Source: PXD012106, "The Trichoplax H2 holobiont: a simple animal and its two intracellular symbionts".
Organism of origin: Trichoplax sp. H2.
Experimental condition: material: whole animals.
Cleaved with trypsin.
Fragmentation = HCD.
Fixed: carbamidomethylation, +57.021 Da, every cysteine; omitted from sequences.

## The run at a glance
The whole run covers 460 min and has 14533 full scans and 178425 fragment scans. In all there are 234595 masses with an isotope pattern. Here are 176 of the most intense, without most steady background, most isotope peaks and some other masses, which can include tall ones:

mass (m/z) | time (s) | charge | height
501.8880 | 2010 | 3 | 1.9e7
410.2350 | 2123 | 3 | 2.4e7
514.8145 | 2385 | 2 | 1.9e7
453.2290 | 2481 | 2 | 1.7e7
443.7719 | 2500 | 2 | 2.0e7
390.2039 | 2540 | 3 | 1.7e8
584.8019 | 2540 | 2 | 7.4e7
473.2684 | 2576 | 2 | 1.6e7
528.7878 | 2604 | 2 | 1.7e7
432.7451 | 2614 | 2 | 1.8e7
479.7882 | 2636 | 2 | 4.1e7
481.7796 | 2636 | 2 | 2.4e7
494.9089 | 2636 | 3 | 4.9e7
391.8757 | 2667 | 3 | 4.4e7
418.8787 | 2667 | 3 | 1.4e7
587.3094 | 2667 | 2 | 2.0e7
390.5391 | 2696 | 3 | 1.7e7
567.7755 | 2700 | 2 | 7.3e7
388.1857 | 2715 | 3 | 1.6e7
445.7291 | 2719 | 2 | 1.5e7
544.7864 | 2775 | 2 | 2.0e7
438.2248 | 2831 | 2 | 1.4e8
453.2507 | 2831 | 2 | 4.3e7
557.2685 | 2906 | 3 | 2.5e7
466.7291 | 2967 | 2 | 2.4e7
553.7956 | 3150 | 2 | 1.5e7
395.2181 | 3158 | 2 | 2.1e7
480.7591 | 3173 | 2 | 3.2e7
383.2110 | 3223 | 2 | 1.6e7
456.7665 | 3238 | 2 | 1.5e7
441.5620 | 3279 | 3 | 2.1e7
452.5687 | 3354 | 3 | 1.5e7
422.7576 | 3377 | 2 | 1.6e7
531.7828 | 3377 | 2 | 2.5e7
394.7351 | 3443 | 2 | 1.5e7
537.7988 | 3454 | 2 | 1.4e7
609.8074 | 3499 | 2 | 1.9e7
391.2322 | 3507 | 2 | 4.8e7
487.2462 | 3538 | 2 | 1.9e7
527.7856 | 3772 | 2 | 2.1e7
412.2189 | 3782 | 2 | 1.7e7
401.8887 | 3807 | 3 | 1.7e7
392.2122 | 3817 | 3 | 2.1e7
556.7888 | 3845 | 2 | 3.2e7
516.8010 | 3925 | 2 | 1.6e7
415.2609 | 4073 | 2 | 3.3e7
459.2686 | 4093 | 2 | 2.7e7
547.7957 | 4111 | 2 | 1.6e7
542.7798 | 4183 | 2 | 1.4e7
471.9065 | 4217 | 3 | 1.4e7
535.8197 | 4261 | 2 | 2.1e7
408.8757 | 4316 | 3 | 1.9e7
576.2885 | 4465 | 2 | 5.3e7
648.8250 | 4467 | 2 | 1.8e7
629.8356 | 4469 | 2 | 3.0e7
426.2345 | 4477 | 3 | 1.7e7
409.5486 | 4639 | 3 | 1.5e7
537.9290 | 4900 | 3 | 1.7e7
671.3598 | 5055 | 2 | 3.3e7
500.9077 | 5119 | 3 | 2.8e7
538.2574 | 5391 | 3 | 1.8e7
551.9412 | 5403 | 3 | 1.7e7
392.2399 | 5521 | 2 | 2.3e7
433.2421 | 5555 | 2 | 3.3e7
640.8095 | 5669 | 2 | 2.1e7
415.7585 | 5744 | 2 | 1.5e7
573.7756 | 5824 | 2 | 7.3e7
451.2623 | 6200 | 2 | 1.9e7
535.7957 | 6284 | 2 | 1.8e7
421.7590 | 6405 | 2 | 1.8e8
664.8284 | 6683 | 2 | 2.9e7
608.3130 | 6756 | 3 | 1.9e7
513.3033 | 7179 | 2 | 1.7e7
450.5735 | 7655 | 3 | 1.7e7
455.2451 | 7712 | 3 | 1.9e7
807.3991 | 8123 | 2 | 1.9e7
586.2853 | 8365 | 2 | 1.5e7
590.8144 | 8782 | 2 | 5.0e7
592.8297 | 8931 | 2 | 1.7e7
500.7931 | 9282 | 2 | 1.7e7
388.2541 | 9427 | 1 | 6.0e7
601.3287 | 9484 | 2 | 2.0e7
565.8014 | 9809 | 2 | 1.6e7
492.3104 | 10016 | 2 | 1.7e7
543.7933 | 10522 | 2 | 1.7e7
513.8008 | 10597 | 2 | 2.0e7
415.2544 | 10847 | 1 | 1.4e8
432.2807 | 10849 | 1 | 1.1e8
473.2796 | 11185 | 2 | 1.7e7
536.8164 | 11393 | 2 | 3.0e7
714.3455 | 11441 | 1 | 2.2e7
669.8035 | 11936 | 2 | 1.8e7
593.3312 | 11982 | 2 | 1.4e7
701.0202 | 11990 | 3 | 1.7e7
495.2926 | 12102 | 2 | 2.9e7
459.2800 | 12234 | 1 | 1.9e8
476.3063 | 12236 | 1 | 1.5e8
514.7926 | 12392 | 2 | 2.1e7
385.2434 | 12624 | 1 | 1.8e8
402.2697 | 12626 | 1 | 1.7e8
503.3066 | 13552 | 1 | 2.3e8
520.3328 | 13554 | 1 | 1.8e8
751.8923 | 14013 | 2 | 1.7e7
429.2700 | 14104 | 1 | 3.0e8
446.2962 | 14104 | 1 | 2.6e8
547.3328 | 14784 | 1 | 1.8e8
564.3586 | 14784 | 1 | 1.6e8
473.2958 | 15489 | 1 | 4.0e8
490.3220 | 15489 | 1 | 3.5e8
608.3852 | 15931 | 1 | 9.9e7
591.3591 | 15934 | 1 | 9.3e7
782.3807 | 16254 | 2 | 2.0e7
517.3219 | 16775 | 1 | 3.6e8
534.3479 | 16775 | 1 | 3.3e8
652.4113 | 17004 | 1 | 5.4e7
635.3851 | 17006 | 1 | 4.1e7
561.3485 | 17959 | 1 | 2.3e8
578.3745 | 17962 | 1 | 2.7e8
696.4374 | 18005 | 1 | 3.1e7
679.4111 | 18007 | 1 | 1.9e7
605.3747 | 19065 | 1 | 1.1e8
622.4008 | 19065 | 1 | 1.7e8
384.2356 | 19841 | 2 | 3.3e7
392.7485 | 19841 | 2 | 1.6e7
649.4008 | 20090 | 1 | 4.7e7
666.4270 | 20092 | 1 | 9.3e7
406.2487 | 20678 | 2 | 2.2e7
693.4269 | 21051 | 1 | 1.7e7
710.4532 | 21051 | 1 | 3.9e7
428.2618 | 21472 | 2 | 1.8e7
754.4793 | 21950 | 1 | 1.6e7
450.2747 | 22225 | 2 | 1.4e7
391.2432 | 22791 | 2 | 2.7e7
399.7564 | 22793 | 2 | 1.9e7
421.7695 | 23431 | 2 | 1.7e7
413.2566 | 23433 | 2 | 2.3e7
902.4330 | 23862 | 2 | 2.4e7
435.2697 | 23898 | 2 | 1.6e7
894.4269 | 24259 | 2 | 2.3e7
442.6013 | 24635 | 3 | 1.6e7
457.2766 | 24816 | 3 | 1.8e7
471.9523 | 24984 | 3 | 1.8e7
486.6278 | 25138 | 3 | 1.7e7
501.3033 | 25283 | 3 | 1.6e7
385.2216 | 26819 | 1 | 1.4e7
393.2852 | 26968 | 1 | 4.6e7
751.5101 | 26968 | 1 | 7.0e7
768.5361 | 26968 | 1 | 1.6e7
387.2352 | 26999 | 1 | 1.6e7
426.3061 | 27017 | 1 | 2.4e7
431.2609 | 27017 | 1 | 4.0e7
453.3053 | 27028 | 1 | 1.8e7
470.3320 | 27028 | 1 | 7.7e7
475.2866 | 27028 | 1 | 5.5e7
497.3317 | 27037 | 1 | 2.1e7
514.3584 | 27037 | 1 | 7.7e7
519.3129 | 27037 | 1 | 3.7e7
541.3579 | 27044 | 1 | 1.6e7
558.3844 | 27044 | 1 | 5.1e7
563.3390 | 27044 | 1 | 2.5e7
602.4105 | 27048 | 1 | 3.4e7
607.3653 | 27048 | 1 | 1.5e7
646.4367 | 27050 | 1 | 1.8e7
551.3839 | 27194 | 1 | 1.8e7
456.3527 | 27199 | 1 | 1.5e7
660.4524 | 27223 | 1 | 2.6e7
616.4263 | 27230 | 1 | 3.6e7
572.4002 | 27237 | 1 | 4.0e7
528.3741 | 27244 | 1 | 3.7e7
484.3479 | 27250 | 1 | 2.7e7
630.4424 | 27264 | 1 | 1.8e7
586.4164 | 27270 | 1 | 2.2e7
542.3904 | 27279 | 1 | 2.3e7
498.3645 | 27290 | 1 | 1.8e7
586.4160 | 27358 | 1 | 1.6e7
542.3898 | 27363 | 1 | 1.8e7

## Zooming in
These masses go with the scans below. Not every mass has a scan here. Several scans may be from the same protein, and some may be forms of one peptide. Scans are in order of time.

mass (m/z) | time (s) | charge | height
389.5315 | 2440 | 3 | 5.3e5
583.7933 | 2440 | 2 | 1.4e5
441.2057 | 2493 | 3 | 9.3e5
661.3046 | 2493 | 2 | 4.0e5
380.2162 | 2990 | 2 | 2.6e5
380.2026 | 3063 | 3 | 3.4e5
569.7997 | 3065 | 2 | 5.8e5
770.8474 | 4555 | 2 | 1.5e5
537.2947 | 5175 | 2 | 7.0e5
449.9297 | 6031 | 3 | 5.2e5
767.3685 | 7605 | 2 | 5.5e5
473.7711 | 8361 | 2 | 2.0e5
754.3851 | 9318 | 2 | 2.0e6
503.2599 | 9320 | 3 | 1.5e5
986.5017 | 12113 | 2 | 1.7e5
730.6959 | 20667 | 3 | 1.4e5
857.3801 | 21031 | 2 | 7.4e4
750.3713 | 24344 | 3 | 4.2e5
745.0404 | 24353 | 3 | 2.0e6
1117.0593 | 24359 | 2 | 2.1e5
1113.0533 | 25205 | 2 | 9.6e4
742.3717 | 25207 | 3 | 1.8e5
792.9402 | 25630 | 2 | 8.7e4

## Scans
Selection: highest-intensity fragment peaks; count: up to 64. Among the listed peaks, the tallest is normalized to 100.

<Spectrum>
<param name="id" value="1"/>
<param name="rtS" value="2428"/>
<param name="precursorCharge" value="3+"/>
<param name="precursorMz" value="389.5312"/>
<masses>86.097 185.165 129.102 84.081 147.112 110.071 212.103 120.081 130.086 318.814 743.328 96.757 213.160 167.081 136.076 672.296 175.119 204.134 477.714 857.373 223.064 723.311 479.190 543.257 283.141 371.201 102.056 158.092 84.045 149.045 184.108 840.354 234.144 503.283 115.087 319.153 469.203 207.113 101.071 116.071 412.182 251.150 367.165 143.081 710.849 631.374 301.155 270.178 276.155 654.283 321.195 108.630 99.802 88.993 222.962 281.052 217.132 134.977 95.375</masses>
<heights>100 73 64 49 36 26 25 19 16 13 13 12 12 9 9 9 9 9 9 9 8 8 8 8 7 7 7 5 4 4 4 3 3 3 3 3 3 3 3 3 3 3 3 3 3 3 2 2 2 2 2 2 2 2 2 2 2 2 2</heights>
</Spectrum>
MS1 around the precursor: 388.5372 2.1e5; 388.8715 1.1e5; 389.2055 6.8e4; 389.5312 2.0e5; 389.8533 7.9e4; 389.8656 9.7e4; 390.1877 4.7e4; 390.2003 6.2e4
Best match: LVPNAEGDHSK
Chance of being right: 99%
Identified fragments: 84.045 (immonium E-H2O); 84.081 (immonium K-NH3); 86.097 (immonium L/I); 102.056 (immonium E); 110.071 (immonium H); 129.102 (y1-H2O); 130.086 (y1-NH3); 147.112 (y1); 184.108 (int. PN-CO); 185.165 (a2); 212.103 (int. PN); 213.160 (b2); 234.144 (y2); 283.141 (int. PNA); 318.814 (y9^3); 371.201 (y3); 412.182 (int. PNAE); 469.203 (y4-NH3); 477.714 (y9^2); 543.257 (y5); 654.283 (y6-H2O); 672.296 (y6); 743.328 (y7); 840.354 (y8-NH3); 857.373 (y8)

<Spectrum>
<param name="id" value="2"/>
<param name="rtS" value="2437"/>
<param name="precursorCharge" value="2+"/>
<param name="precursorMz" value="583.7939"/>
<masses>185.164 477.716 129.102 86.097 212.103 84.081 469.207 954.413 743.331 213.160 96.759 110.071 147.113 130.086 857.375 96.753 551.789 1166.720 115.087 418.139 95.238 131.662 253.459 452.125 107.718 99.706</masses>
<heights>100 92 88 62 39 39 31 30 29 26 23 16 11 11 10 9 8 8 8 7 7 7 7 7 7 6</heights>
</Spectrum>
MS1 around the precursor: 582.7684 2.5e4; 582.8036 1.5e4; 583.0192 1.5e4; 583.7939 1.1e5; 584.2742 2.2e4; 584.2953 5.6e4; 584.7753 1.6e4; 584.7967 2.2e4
Same neutral mass as scan 1, at another charge and at about the same time. The peaks in common include scan 1's b2, y1, y7, y8 and y9^2.
Best match: LVPNAEGDHSK
Chance of being right: 90%
Identified fragments: 84.081 (immonium K-NH3); 86.097 (immonium L/I); 110.071 (immonium H); 129.102 (y1-H2O); 130.086 (y1-NH3); 147.113 (y1); 185.164 (a2); 212.103 (int. PN); 213.160 (b2); 469.207 (y4-NH3); 477.716 (y9^2); 743.331 (y7); 857.375 (y8)

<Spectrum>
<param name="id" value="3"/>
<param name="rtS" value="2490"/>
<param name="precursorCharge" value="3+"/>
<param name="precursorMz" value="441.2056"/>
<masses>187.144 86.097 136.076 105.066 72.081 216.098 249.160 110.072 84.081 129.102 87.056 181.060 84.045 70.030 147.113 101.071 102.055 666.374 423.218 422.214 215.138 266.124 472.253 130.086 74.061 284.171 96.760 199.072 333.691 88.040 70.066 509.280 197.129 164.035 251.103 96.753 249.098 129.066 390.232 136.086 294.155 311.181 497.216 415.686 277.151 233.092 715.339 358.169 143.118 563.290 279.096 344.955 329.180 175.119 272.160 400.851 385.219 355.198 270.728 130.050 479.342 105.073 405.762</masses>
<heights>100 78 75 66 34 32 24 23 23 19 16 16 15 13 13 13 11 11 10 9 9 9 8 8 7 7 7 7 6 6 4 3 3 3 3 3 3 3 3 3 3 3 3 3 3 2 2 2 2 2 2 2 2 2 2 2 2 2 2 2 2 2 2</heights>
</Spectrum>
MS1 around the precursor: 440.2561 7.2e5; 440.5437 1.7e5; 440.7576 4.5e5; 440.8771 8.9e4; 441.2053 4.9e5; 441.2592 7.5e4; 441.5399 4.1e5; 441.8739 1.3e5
Best match: SQLYDENSTHK
Chance of being right: 99%
Identified fragments: 74.061 (y1^2); 84.045 (immonium E-H2O); 84.081 (immonium K-NH3); 86.097 (immonium L/I); 87.056 (immonium N); 88.040 (immonium D); 101.071 (immonium Q); 102.055 (immonium E); 110.072 (immonium H); 129.102 (y1-H2O); 130.086 (y1-NH3); 136.076 (immonium Y); 147.113 (y1); 199.072 (b2-NH3); 216.098 (b2); 284.171 (y2); 329.180 (b3); 358.169 (y6^2); 385.219 (y3); 415.686 (y7^2); 472.253 (y4); 497.216 (y8^2); 715.339 (y6)

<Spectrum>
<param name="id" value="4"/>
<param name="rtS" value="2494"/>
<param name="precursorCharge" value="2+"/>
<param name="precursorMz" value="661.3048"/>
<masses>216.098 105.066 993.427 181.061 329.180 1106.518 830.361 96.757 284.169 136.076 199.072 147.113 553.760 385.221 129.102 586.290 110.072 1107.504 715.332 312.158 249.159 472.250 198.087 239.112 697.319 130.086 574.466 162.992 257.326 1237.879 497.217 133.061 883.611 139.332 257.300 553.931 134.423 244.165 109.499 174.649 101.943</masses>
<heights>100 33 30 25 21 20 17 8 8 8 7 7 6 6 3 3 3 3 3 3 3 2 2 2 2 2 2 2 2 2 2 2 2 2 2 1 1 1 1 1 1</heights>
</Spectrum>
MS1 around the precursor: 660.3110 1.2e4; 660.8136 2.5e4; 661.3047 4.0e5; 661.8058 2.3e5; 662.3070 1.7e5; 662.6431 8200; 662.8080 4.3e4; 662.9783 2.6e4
The same neutral mass as scan 3, in a different charge state and at about the same time. Shared peaks include that scan's b2, b3, y1, y2, y3, y4, y6 and y8^2.
Best match: SQLYDENSTHK
Chance of being right: 99%
Identified fragments: 110.072 (immonium H); 129.102 (y1-H2O); 130.086 (y1-NH3); 136.076 (immonium Y); 147.113 (y1); 198.087 (b2-H2O); 199.072 (b2-NH3); 216.098 (b2); 239.112 (int. TH); 284.169 (y2); 312.158 (b3-NH3); 329.180 (b3); 385.221 (y3); 472.250 (y4); 497.217 (y8^2); 553.760 (y9^2); 586.290 (y5); 697.319 (y6-H2O); 715.332 (y6); 830.361 (y7); 993.427 (y8); 1106.518 (y9)

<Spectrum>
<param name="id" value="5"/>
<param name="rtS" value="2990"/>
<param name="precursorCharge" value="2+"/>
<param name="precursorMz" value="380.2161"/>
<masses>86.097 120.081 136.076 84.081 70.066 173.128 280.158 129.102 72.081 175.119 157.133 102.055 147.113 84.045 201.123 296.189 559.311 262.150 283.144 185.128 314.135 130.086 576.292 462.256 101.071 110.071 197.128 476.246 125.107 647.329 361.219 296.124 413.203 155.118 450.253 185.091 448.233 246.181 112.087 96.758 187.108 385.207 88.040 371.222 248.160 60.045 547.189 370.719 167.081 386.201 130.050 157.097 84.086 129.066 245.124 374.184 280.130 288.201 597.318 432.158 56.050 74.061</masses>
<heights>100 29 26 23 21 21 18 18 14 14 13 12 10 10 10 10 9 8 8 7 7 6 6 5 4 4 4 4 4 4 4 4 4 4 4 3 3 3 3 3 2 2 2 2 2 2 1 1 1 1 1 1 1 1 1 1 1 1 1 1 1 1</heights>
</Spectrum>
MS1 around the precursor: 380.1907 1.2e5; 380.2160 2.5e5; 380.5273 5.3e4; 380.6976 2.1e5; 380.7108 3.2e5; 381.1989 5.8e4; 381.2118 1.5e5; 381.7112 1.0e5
Best match: LSPSEVK
Chance of being right: 50%
Identified fragments: 60.045 (immonium S); 70.066 (immonium P); 72.081 (immonium V); 84.045 (immonium E-H2O); 84.081 (immonium K-NH3); 86.097 (immonium L/I); 102.055 (immonium E); 129.102 (y1-H2O); 130.086 (y1-NH3); 147.113 (y1); 157.097 (int. SP-CO); 167.081 (int. SP-H2O); 173.128 (a2); 185.091 (int. SP); 201.123 (b2); 246.181 (y2); 280.158 (y5^2); 296.124 (int. PSE-H2O); 314.135 (int. PSE); 385.207 (b4); 413.203 (int. PSEV); 462.256 (y4); 559.311 (y5)

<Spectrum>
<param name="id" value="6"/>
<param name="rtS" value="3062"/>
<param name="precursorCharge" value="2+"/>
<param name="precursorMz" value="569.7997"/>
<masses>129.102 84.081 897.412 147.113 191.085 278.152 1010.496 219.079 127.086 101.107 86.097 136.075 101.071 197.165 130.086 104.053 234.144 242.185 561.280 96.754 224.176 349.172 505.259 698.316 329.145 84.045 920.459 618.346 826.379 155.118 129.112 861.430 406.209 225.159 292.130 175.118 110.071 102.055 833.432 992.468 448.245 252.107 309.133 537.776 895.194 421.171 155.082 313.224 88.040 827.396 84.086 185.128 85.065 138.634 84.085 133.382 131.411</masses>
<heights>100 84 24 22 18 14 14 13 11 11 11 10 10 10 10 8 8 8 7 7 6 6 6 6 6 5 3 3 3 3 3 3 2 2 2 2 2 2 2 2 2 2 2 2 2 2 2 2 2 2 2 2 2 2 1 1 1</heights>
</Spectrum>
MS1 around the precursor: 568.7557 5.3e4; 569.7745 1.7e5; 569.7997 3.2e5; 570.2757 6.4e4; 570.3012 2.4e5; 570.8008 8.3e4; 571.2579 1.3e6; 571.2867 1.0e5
Best match: KLAQEYQMK
Chance of being right: 99%
Identified fragments: 84.045 (immonium E-H2O); 84.081 (immonium K-NH3); 86.097 (immonium L/I); 101.071 (immonium Q); 101.107 (a1); 102.055 (immonium E); 104.053 (immonium M); 129.102 (y1-H2O); 130.086 (y1-NH3); 136.075 (immonium Y); 147.113 (y1); 224.176 (b2-H2O); 225.159 (b2-NH3); 242.185 (b2); 278.152 (y2); 313.224 (b3); 329.145 (int. AQE); 406.209 (y3); 421.171 (int. QEY); 561.280 (precursor-NH3^2); 698.316 (y5); 826.379 (y6); 897.412 (y7); 1010.496 (y8)
Likely interfering peptide: M[Oxidation]ASSQLGVDSK/2 at m/z 569.78, with 219.079 (b2); 234.144 (y2); 349.172 (y3); 505.259 (y5); 618.346 (y6); 833.432 (y8)

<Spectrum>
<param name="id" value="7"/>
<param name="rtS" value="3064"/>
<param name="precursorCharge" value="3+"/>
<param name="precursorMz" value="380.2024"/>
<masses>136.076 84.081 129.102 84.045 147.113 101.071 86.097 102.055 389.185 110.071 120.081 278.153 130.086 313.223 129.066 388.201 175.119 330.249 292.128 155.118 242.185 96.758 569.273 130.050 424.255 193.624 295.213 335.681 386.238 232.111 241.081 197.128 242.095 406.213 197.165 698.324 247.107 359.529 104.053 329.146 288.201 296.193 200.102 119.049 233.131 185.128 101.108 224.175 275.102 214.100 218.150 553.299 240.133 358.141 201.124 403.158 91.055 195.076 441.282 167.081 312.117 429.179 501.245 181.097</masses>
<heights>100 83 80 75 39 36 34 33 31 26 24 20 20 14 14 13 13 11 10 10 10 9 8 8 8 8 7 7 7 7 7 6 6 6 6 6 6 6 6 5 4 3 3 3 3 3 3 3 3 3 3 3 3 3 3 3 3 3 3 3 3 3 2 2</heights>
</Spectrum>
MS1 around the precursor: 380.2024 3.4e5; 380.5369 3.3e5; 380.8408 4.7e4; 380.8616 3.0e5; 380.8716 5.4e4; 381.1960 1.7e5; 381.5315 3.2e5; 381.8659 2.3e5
The same neutral mass as scan 6, in a different charge state and at about the same time. Shared peaks include scan 6's b2, b3, y1, y2, y3 and y5.
Best match: KLAQEYQMK
Chance of being right: 99%
Identified fragments: 84.045 (immonium E-H2O); 84.081 (immonium K-NH3); 86.097 (immonium L/I); 101.071 (immonium Q); 101.108 (a1); 102.055 (immonium E); 104.053 (immonium M); 129.102 (y1-H2O); 130.086 (y1-NH3); 136.076 (immonium Y); 147.113 (y1); 224.175 (b2-H2O); 242.185 (b2); 278.153 (y2); 295.213 (b3-H2O); 296.193 (b3-NH3); 313.223 (b3); 329.146 (int. AQE); 388.201 (y3-H2O); 389.185 (y3-NH3); 406.213 (y3); 424.255 (b4-NH3); 441.282 (b4); 553.299 (b5-NH3); 569.273 (y4); 698.324 (y5)

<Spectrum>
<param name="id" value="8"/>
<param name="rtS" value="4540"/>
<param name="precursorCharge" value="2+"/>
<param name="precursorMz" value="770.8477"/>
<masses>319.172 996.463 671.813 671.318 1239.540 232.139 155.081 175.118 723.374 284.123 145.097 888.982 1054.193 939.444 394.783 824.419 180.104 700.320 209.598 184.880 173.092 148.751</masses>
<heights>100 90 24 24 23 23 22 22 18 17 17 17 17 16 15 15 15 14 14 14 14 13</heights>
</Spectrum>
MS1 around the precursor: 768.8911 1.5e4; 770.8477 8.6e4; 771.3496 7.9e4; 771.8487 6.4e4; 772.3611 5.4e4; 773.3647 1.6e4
Best match: ATEDQGDTYQISGR
Chance of being right: 99%
Identified fragments: 145.097 (a2); 155.081 (b2-H2O); 173.092 (b2); 175.118 (y1); 232.139 (y2); 284.123 (b3-H2O); 319.172 (y3); 723.374 (y6); 824.419 (y7); 939.444 (y8); 996.463 (y9); 1239.540 (y11)

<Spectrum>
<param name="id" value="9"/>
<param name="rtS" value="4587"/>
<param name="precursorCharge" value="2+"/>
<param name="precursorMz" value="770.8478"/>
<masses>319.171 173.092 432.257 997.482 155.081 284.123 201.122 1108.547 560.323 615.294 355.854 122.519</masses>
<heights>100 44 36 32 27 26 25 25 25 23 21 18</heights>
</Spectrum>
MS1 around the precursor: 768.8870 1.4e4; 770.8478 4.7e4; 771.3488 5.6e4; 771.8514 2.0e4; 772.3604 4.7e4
Best match: ATEDQGDTYQISGR
Chance of being right: 90%
Identified fragments: 155.081 (b2-H2O); 173.092 (b2); 201.122 (int. IS); 284.123 (b3-H2O); 319.171 (y3); 432.257 (y4); 560.323 (y5)

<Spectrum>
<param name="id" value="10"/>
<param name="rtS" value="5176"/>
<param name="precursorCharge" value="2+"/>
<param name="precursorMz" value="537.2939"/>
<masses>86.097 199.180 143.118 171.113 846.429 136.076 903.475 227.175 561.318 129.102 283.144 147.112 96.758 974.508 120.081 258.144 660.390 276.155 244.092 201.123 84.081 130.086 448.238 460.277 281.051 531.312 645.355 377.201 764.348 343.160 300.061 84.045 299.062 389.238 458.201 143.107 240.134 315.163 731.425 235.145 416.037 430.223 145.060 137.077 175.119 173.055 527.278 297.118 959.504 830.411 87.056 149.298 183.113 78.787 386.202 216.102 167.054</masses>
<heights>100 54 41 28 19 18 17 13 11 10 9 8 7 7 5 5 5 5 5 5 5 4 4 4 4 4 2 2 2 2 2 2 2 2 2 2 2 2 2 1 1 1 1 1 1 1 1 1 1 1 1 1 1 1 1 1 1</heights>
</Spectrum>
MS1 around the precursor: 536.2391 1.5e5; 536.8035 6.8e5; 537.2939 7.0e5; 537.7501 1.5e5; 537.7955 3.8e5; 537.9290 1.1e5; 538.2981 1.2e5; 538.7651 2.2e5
Best match: VAN[Deamidated]GAVLATEK
Chance of being right: 98%
Identified fragments: 84.045 (immonium E-H2O); 84.081 (immonium K-NH3); 86.097 (immonium L/I); 129.102 (y1-H2O); 130.086 (y1-NH3); 143.118 (a2); 145.060 (int. N[Deamidated]G-CO); 147.112 (y1); 171.113 (b2); 173.055 (int. N[Deamidated]G); 244.092 (int. AN[Deamidated]G); 258.144 (a3); 276.155 (y2); 315.163 (a4); 343.160 (b4); 377.201 (y3); 448.238 (y4); 561.318 (y5); 660.390 (y6); 731.425 (y7); 903.475 (y9); 974.508 (y10)

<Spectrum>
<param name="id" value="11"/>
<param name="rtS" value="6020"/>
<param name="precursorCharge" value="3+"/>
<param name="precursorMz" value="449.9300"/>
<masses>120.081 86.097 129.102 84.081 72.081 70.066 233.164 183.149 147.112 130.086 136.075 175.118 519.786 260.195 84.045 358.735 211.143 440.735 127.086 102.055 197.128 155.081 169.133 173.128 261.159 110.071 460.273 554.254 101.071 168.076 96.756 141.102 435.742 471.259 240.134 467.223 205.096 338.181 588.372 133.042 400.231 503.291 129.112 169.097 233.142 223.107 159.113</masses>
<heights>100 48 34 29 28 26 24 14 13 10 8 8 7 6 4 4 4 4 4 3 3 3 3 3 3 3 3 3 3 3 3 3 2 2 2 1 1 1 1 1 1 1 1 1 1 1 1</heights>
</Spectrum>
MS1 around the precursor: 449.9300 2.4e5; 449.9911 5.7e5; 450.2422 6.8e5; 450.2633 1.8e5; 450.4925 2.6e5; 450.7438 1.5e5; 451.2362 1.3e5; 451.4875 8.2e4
Best match: VPIPANKLDQPR
Chance of being right: 98%
Identified fragments: 70.066 (immonium P); 72.081 (immonium V); 84.045 (immonium Q-NH3); 84.081 (immonium K-NH3); 86.097 (immonium L/I); 101.071 (immonium Q); 129.112 (immonium R); 169.133 (a2); 175.118 (y1); 197.128 (b2); 400.231 (y3); 435.742 (y7^2); 471.259 (y8^2); 519.786 (y9^2)

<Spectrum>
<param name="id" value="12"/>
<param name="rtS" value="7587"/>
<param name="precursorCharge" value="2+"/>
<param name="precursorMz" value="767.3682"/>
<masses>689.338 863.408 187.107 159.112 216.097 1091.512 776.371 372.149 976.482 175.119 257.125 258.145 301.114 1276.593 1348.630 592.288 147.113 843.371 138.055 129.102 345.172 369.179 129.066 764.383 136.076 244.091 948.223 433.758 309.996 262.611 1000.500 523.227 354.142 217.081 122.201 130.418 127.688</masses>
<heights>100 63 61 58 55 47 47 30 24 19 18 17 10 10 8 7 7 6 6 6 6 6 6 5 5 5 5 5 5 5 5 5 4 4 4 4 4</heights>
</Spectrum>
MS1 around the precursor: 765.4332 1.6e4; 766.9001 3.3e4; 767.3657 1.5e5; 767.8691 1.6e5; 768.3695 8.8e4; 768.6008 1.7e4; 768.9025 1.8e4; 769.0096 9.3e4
Best match: SVAGQDLSSPGSCLR
Chance of being right: 99%
Identified fragments: 129.066 (int. AG); 159.112 (a2); 175.119 (y1); 187.107 (b2); 216.097 (int. QD-CO); 244.091 (int. QD); 257.125 (int. AGQ); 258.145 (b3); 301.114 (int. GQD); 372.149 (int. AGQD); 592.288 (y5); 689.338 (y6); 776.371 (y7); 863.408 (y8); 976.482 (y9); 1091.512 (y10); 1276.593 (y12)

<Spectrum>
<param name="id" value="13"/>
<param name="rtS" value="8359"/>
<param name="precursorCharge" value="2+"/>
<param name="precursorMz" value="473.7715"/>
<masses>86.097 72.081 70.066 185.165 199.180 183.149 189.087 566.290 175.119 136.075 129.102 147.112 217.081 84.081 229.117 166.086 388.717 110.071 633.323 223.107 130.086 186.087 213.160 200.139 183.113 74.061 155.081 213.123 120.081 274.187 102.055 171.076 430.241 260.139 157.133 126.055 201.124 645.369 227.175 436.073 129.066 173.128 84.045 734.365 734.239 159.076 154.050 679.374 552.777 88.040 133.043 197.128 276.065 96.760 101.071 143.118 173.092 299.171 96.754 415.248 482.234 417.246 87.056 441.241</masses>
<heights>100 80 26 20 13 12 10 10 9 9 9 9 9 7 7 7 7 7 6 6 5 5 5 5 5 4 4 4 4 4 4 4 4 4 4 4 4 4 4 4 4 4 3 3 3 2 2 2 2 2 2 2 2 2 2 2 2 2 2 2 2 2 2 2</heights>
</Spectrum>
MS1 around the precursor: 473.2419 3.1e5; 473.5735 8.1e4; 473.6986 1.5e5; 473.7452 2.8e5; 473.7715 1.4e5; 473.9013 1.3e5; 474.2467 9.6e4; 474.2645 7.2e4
Best match: IGPIYEVR
Chance of being right: 95%
Identified fragments: 70.066 (immonium P); 72.081 (immonium V); 84.045 (immonium E-H2O); 86.097 (immonium L/I); 102.055 (immonium E); 136.075 (immonium Y); 143.118 (a2); 155.081 (int. GP); 175.119 (y1); 201.124 (int. EV-CO); 229.117 (int. EV); 274.187 (y2); 388.717 (y6^2); 566.290 (y4); 679.374 (y5)

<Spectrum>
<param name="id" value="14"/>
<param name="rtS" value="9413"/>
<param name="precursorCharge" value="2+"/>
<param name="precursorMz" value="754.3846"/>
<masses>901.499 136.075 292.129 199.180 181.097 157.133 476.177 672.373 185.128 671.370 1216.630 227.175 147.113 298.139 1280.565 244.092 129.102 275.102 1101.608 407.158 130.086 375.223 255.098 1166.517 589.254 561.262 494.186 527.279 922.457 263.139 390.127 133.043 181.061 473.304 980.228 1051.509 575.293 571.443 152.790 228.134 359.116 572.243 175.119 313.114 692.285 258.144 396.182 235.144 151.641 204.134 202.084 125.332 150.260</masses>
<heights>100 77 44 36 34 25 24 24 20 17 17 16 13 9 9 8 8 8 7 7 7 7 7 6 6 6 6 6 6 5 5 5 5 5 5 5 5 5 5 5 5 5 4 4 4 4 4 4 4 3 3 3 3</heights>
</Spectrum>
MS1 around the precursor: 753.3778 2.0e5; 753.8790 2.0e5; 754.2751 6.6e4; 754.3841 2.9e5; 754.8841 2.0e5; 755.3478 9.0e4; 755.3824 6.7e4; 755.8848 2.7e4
Best match: YQDSIPTSQLVEK
Chance of being right: 99%
Identified fragments: 129.102 (y1-H2O); 130.086 (y1-NH3); 136.075 (immonium Y); 147.113 (y1); 244.092 (int. QD); 258.144 (y2-H2O); 275.102 (b2-NH3); 292.129 (b2); 375.223 (y3); 390.127 (b3-NH3); 407.158 (b3); 476.177 (b4-H2O); 494.186 (b4); 527.279 (int. PTSQL); 589.254 (b5-H2O); 901.499 (y8); 1101.608 (y10); 1216.630 (y11)

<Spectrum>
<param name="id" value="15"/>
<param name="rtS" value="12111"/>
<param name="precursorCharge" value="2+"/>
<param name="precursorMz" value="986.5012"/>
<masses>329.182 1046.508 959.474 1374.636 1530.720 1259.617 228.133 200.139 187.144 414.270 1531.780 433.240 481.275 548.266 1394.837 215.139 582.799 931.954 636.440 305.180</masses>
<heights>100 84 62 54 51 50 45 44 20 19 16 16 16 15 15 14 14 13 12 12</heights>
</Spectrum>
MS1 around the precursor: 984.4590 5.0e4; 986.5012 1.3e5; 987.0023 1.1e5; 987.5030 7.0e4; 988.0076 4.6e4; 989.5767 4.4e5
Best match: TLNIGVDGGVSPSNIDQSAK
Chance of being right: 99%
Identified fragments: 187.144 (a2); 200.139 (y2-H2O); 215.139 (b2); 228.133 (int. LN); 305.180 (y3); 329.182 (b3); 433.240 (y4); 481.275 (b5-H2O); 548.266 (y5); 959.474 (y9); 1046.508 (y10); 1259.617 (y13); 1374.636 (y14); 1530.720 (y16)

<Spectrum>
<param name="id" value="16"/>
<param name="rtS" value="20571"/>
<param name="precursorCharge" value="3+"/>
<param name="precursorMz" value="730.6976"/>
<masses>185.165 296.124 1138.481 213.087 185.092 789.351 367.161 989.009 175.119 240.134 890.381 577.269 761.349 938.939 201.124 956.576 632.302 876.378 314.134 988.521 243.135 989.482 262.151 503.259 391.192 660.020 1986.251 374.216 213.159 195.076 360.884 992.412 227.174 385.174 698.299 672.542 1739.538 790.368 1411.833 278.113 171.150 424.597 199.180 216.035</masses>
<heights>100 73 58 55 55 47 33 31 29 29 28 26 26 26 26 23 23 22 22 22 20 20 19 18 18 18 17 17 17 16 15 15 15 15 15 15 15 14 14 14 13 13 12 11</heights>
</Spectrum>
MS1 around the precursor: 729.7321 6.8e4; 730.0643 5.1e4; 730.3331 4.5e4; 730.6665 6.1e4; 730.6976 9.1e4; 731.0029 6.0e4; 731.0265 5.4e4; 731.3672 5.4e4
Best match: no reliable match

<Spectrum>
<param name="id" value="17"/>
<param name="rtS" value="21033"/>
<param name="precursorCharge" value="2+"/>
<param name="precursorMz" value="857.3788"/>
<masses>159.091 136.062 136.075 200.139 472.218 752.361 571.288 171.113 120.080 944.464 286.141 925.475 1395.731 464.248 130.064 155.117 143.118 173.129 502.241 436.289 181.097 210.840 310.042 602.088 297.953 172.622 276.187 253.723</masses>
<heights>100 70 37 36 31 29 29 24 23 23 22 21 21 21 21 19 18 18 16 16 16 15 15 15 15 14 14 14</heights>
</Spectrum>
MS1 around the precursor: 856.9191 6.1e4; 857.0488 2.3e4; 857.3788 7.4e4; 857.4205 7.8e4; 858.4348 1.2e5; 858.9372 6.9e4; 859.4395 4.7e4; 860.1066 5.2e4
Best match: YM[Oxidation]M[Oxidation]WFQRHEEPK
Chance of being right: 60%
Identified fragments: 120.080 (immonium F); 136.075 (immonium Y); 159.091 (immonium W); 502.241 (y4)

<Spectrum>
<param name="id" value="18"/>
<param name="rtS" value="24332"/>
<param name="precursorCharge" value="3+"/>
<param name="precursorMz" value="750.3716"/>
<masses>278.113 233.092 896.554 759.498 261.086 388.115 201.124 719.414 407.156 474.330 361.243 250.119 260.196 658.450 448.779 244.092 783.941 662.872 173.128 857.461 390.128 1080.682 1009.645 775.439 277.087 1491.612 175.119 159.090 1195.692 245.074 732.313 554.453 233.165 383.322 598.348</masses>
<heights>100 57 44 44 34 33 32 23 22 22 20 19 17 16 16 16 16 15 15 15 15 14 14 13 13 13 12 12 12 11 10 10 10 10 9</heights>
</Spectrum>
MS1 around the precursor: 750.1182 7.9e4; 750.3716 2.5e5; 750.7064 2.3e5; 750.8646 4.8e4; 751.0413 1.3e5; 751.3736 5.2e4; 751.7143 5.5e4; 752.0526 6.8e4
Best match: YNEEM[Oxidation]ELEDAIHTAILTLK
Chance of being right: 99%
Identified fragments: 244.092 (int. NE); 250.119 (a2); 260.196 (y2); 261.086 (b2-NH3); 277.087 (int. EM[Oxidation]); 278.113 (b2); 361.243 (y3); 390.128 (b3-NH3); 407.156 (b3); 448.779 (y8^2); 474.330 (y4); 598.348 (y11^2); 658.450 (y6); 662.872 (y12^2); 719.414 (y13^2); 759.498 (y7); 775.439 (y14-NH3^2); 783.941 (y14^2); 857.461 (y15^2); 896.554 (y8); 1009.645 (y9); 1080.682 (y10); 1195.692 (y11)

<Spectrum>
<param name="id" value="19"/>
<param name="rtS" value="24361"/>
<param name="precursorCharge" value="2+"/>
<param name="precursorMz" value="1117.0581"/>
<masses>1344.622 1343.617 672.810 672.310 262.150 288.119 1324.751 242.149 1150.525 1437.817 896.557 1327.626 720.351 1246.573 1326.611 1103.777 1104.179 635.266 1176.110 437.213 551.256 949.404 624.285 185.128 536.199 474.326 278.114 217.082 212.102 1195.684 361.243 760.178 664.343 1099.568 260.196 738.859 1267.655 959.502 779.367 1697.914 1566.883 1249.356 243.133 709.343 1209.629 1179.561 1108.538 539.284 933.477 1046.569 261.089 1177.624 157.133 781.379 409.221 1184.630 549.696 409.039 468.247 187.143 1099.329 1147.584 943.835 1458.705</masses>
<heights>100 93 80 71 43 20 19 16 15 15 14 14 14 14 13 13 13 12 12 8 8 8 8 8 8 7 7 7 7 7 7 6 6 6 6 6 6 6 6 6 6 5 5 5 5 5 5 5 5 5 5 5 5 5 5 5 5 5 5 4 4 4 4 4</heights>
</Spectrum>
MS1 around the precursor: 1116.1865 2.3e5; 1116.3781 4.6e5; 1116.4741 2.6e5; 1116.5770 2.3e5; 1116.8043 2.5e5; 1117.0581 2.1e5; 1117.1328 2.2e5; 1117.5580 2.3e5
Against scan 18, the neutral mass is about 15.99 Da lighter. The peaks in common include that scan's b2, y2, y3, y4, y8 and y11.
Best match: YNEEMELEDAIHTAILTLK
Chance of being right: 90%
Identified fragments: 260.196 (y2); 261.089 (b2-NH3); 278.114 (b2); 361.243 (y3); 474.326 (y4); 536.199 (b4); 896.557 (y8); 1108.538 (precursor-NH3^2); 1195.684 (y11); 1324.751 (y12); 1437.817 (y13); 1566.883 (y14); 1697.914 (y15)

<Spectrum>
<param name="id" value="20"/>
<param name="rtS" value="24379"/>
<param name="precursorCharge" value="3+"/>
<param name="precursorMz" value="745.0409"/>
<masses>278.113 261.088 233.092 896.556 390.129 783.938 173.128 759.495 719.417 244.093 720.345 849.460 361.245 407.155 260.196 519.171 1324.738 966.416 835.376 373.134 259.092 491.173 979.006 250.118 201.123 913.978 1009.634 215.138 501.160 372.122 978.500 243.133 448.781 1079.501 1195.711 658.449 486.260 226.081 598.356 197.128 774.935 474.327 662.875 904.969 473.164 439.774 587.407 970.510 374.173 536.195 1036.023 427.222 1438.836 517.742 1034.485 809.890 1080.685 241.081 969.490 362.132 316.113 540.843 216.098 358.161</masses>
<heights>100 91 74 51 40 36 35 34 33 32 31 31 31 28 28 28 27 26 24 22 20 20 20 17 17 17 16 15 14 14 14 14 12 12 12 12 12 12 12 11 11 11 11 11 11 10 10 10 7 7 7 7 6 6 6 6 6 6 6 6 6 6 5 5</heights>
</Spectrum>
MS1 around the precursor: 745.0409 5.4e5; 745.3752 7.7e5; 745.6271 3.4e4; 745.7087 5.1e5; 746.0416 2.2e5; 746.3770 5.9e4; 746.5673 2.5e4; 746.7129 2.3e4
Same neutral mass as scan 19, in a different charge state and at about the same time. Shared peaks include scan 19's b2, b4, y2, y3, y4, y8 and y12.
Best match: YNEEMELEDAIHTAILTLK
Chance of being right: 99%
Identified fragments: 197.128 (int. LT-H2O); 215.138 (int. LT); 216.098 (int. NE-CO); 226.081 (int. NE-H2O); 241.081 (int. EE-H2O); 243.133 (int. EL); 244.093 (int. NE); 250.118 (a2); 259.092 (int. EE); 260.196 (y2); 261.088 (b2-NH3); 278.113 (b2); 316.113 (int. EDA); 358.161 (int. LED); 361.245 (y3); 373.134 (int. NEE); 374.173 (int. MEL); 390.129 (b3-NH3); 407.155 (b3); 439.774 (y8-H2O^2); 448.781 (y8^2); 474.327 (y4); 519.171 (b4-NH3); 536.195 (b4); 540.843 (y10^2); 587.407 (y5); 598.356 (y11^2); 658.449 (y6); 662.875 (y12^2); 719.417 (y13^2); 759.495 (y7); 774.935 (y14-H2O^2); 783.938 (y14^2); 849.460 (y15^2); 896.556 (y8); 904.969 (y16-H2O^2); 913.978 (y16^2); 969.490 (y17-H2O^2); 978.500 (y17^2); 979.006 (y17^2 isotope); 1009.634 (y9); 1080.685 (y10); 1195.711 (y11); 1324.738 (y12)

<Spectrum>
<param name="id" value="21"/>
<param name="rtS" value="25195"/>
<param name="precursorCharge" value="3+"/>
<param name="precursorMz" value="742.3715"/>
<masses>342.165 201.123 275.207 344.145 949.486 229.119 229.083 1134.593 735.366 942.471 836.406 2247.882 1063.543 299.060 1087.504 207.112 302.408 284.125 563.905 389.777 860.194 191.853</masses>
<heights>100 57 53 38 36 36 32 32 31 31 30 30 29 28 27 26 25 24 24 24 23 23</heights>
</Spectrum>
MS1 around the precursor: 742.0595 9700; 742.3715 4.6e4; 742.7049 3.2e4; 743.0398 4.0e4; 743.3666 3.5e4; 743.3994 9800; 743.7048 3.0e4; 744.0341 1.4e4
Best match: [Acetyl]-ADLDSVLAYTANLMSDIDKK
Chance of being right: 90%
Identified fragments: 201.123 (int. DL-CO); 229.083 (b2); 229.119 (int. DL); 275.207 (y2); 342.165 (b3); 344.145 (int. DLD); 735.366 (y13^2); 836.406 (y7); 942.471 (y17^2); 1063.543 (y9); 1134.593 (y10)

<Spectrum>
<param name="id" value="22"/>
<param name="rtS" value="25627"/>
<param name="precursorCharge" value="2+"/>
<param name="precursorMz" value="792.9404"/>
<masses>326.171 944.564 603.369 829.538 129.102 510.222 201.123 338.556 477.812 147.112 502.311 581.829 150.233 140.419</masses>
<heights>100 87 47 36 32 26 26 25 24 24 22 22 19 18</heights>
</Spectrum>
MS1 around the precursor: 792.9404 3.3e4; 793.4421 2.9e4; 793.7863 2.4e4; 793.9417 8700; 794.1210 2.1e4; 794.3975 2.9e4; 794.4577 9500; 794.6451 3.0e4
Best match: [Gln->pyro-Glu]-QLTSDIDLITEILK
Chance of being right: 90%
Identified fragments: 129.102 (y1-H2O); 147.112 (y1); 326.171 (b3); 510.222 (b5-H2O); 603.369 (y5); 829.538 (y7); 944.564 (y8)

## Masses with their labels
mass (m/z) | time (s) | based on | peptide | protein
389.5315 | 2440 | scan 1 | LVPNAEGDHSK | BHLH domain-containing protein (B3SCU3)
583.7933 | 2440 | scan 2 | LVPNAEGDHSK | BHLH domain-containing protein (B3SCU3)
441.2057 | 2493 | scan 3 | SQLYDENSTHK | Proteasome subunit alpha type (B3S8J6)
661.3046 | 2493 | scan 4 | SQLYDENSTHK | Proteasome subunit alpha type (B3S8J6)
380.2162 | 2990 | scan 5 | LSPSEVK (only a guess) | Proteasome subunit alpha type (B3S8J6), if the peptide is right
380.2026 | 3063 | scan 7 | KLAQEYQMK | Proteasome subunit alpha type (B3S8J6)
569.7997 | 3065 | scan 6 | KLAQEYQMK | Proteasome subunit alpha type (B3S8J6)
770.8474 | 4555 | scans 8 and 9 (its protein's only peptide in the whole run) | ATEDQGDTYQISGR | OB domain-containing protein (B3SBM1) (rests on one peptide)
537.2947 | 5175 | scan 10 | VAN[Deamidated]GAVLATEK | Proteasome subunit alpha type (B3S8J6)
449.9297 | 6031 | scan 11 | VPIPANKLDQPR | BHLH domain-containing protein (B3SCU3)
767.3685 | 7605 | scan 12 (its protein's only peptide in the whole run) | SVAGQDLSSPGSCLR | Collagen IV NC1 domain-containing protein (B3S7P7) (rests on one peptide)
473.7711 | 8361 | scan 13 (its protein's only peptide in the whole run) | IGPIYEVR | RRM domain-containing protein (B3RKQ3) (rests on one peptide)
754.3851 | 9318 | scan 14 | YQDSIPTSQLVEK | Proteasome subunit alpha type (B3S8J6)
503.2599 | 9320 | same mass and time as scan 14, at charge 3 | YQDSIPTSQLVEK | Proteasome subunit alpha type (B3S8J6)
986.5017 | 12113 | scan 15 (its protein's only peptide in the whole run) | TLNIGVDGGVSPSNIDQSAK | Ribulose-phosphate 3-epimerase (B3RPM5) (rests on one peptide)
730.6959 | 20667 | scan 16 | not assigned | -
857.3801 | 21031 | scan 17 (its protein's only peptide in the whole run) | YM[Oxidation]M[Oxidation]WFQRHEEPK (uncertain) | CCR4-NOT transcription complex subunit 3 (B3RQA1), if the peptide is right (rests on one peptide)
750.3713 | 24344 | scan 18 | YNEEM[Oxidation]ELEDAIHTAILTLK | Proteasome subunit alpha type (B3S8J6)
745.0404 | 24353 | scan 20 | YNEEMELEDAIHTAILTLK | Proteasome subunit alpha type (B3S8J6)
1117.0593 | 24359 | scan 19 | YNEEMELEDAIHTAILTLK | Proteasome subunit alpha type (B3S8J6)
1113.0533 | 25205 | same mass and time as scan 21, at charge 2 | [Acetyl]-ADLDSVLAYTANLMSDIDKK | LSM1
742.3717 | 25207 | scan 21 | [Acetyl]-ADLDSVLAYTANLMSDIDKK | LSM1
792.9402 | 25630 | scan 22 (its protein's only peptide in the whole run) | [Gln->pyro-Glu]-QLTSDIDLITEILK | HTH La-type RNA-binding domain-containing protein (B3RRH0) (rests on one peptide)

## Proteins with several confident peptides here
- Scans 1, 2 and 11: 2 peptides of BHLH domain-containing protein (TRIADDRAFT_62099, B3SCU3, Trichoplax adhaerens). These scans cover residues 21-32 and 64-74 of its 146 residues.
- Scans 3, 4, 6, 7, 10, 14, 18, 19 and 20: 5 peptides of Proteasome subunit alpha type (TRIADDRAFT_38289, B3S8J6, Trichoplax adhaerens). These scans cover residues 39-49, 53-63, 91-112 and 177-195 of its 232 residues. Scan 5 may belong here too.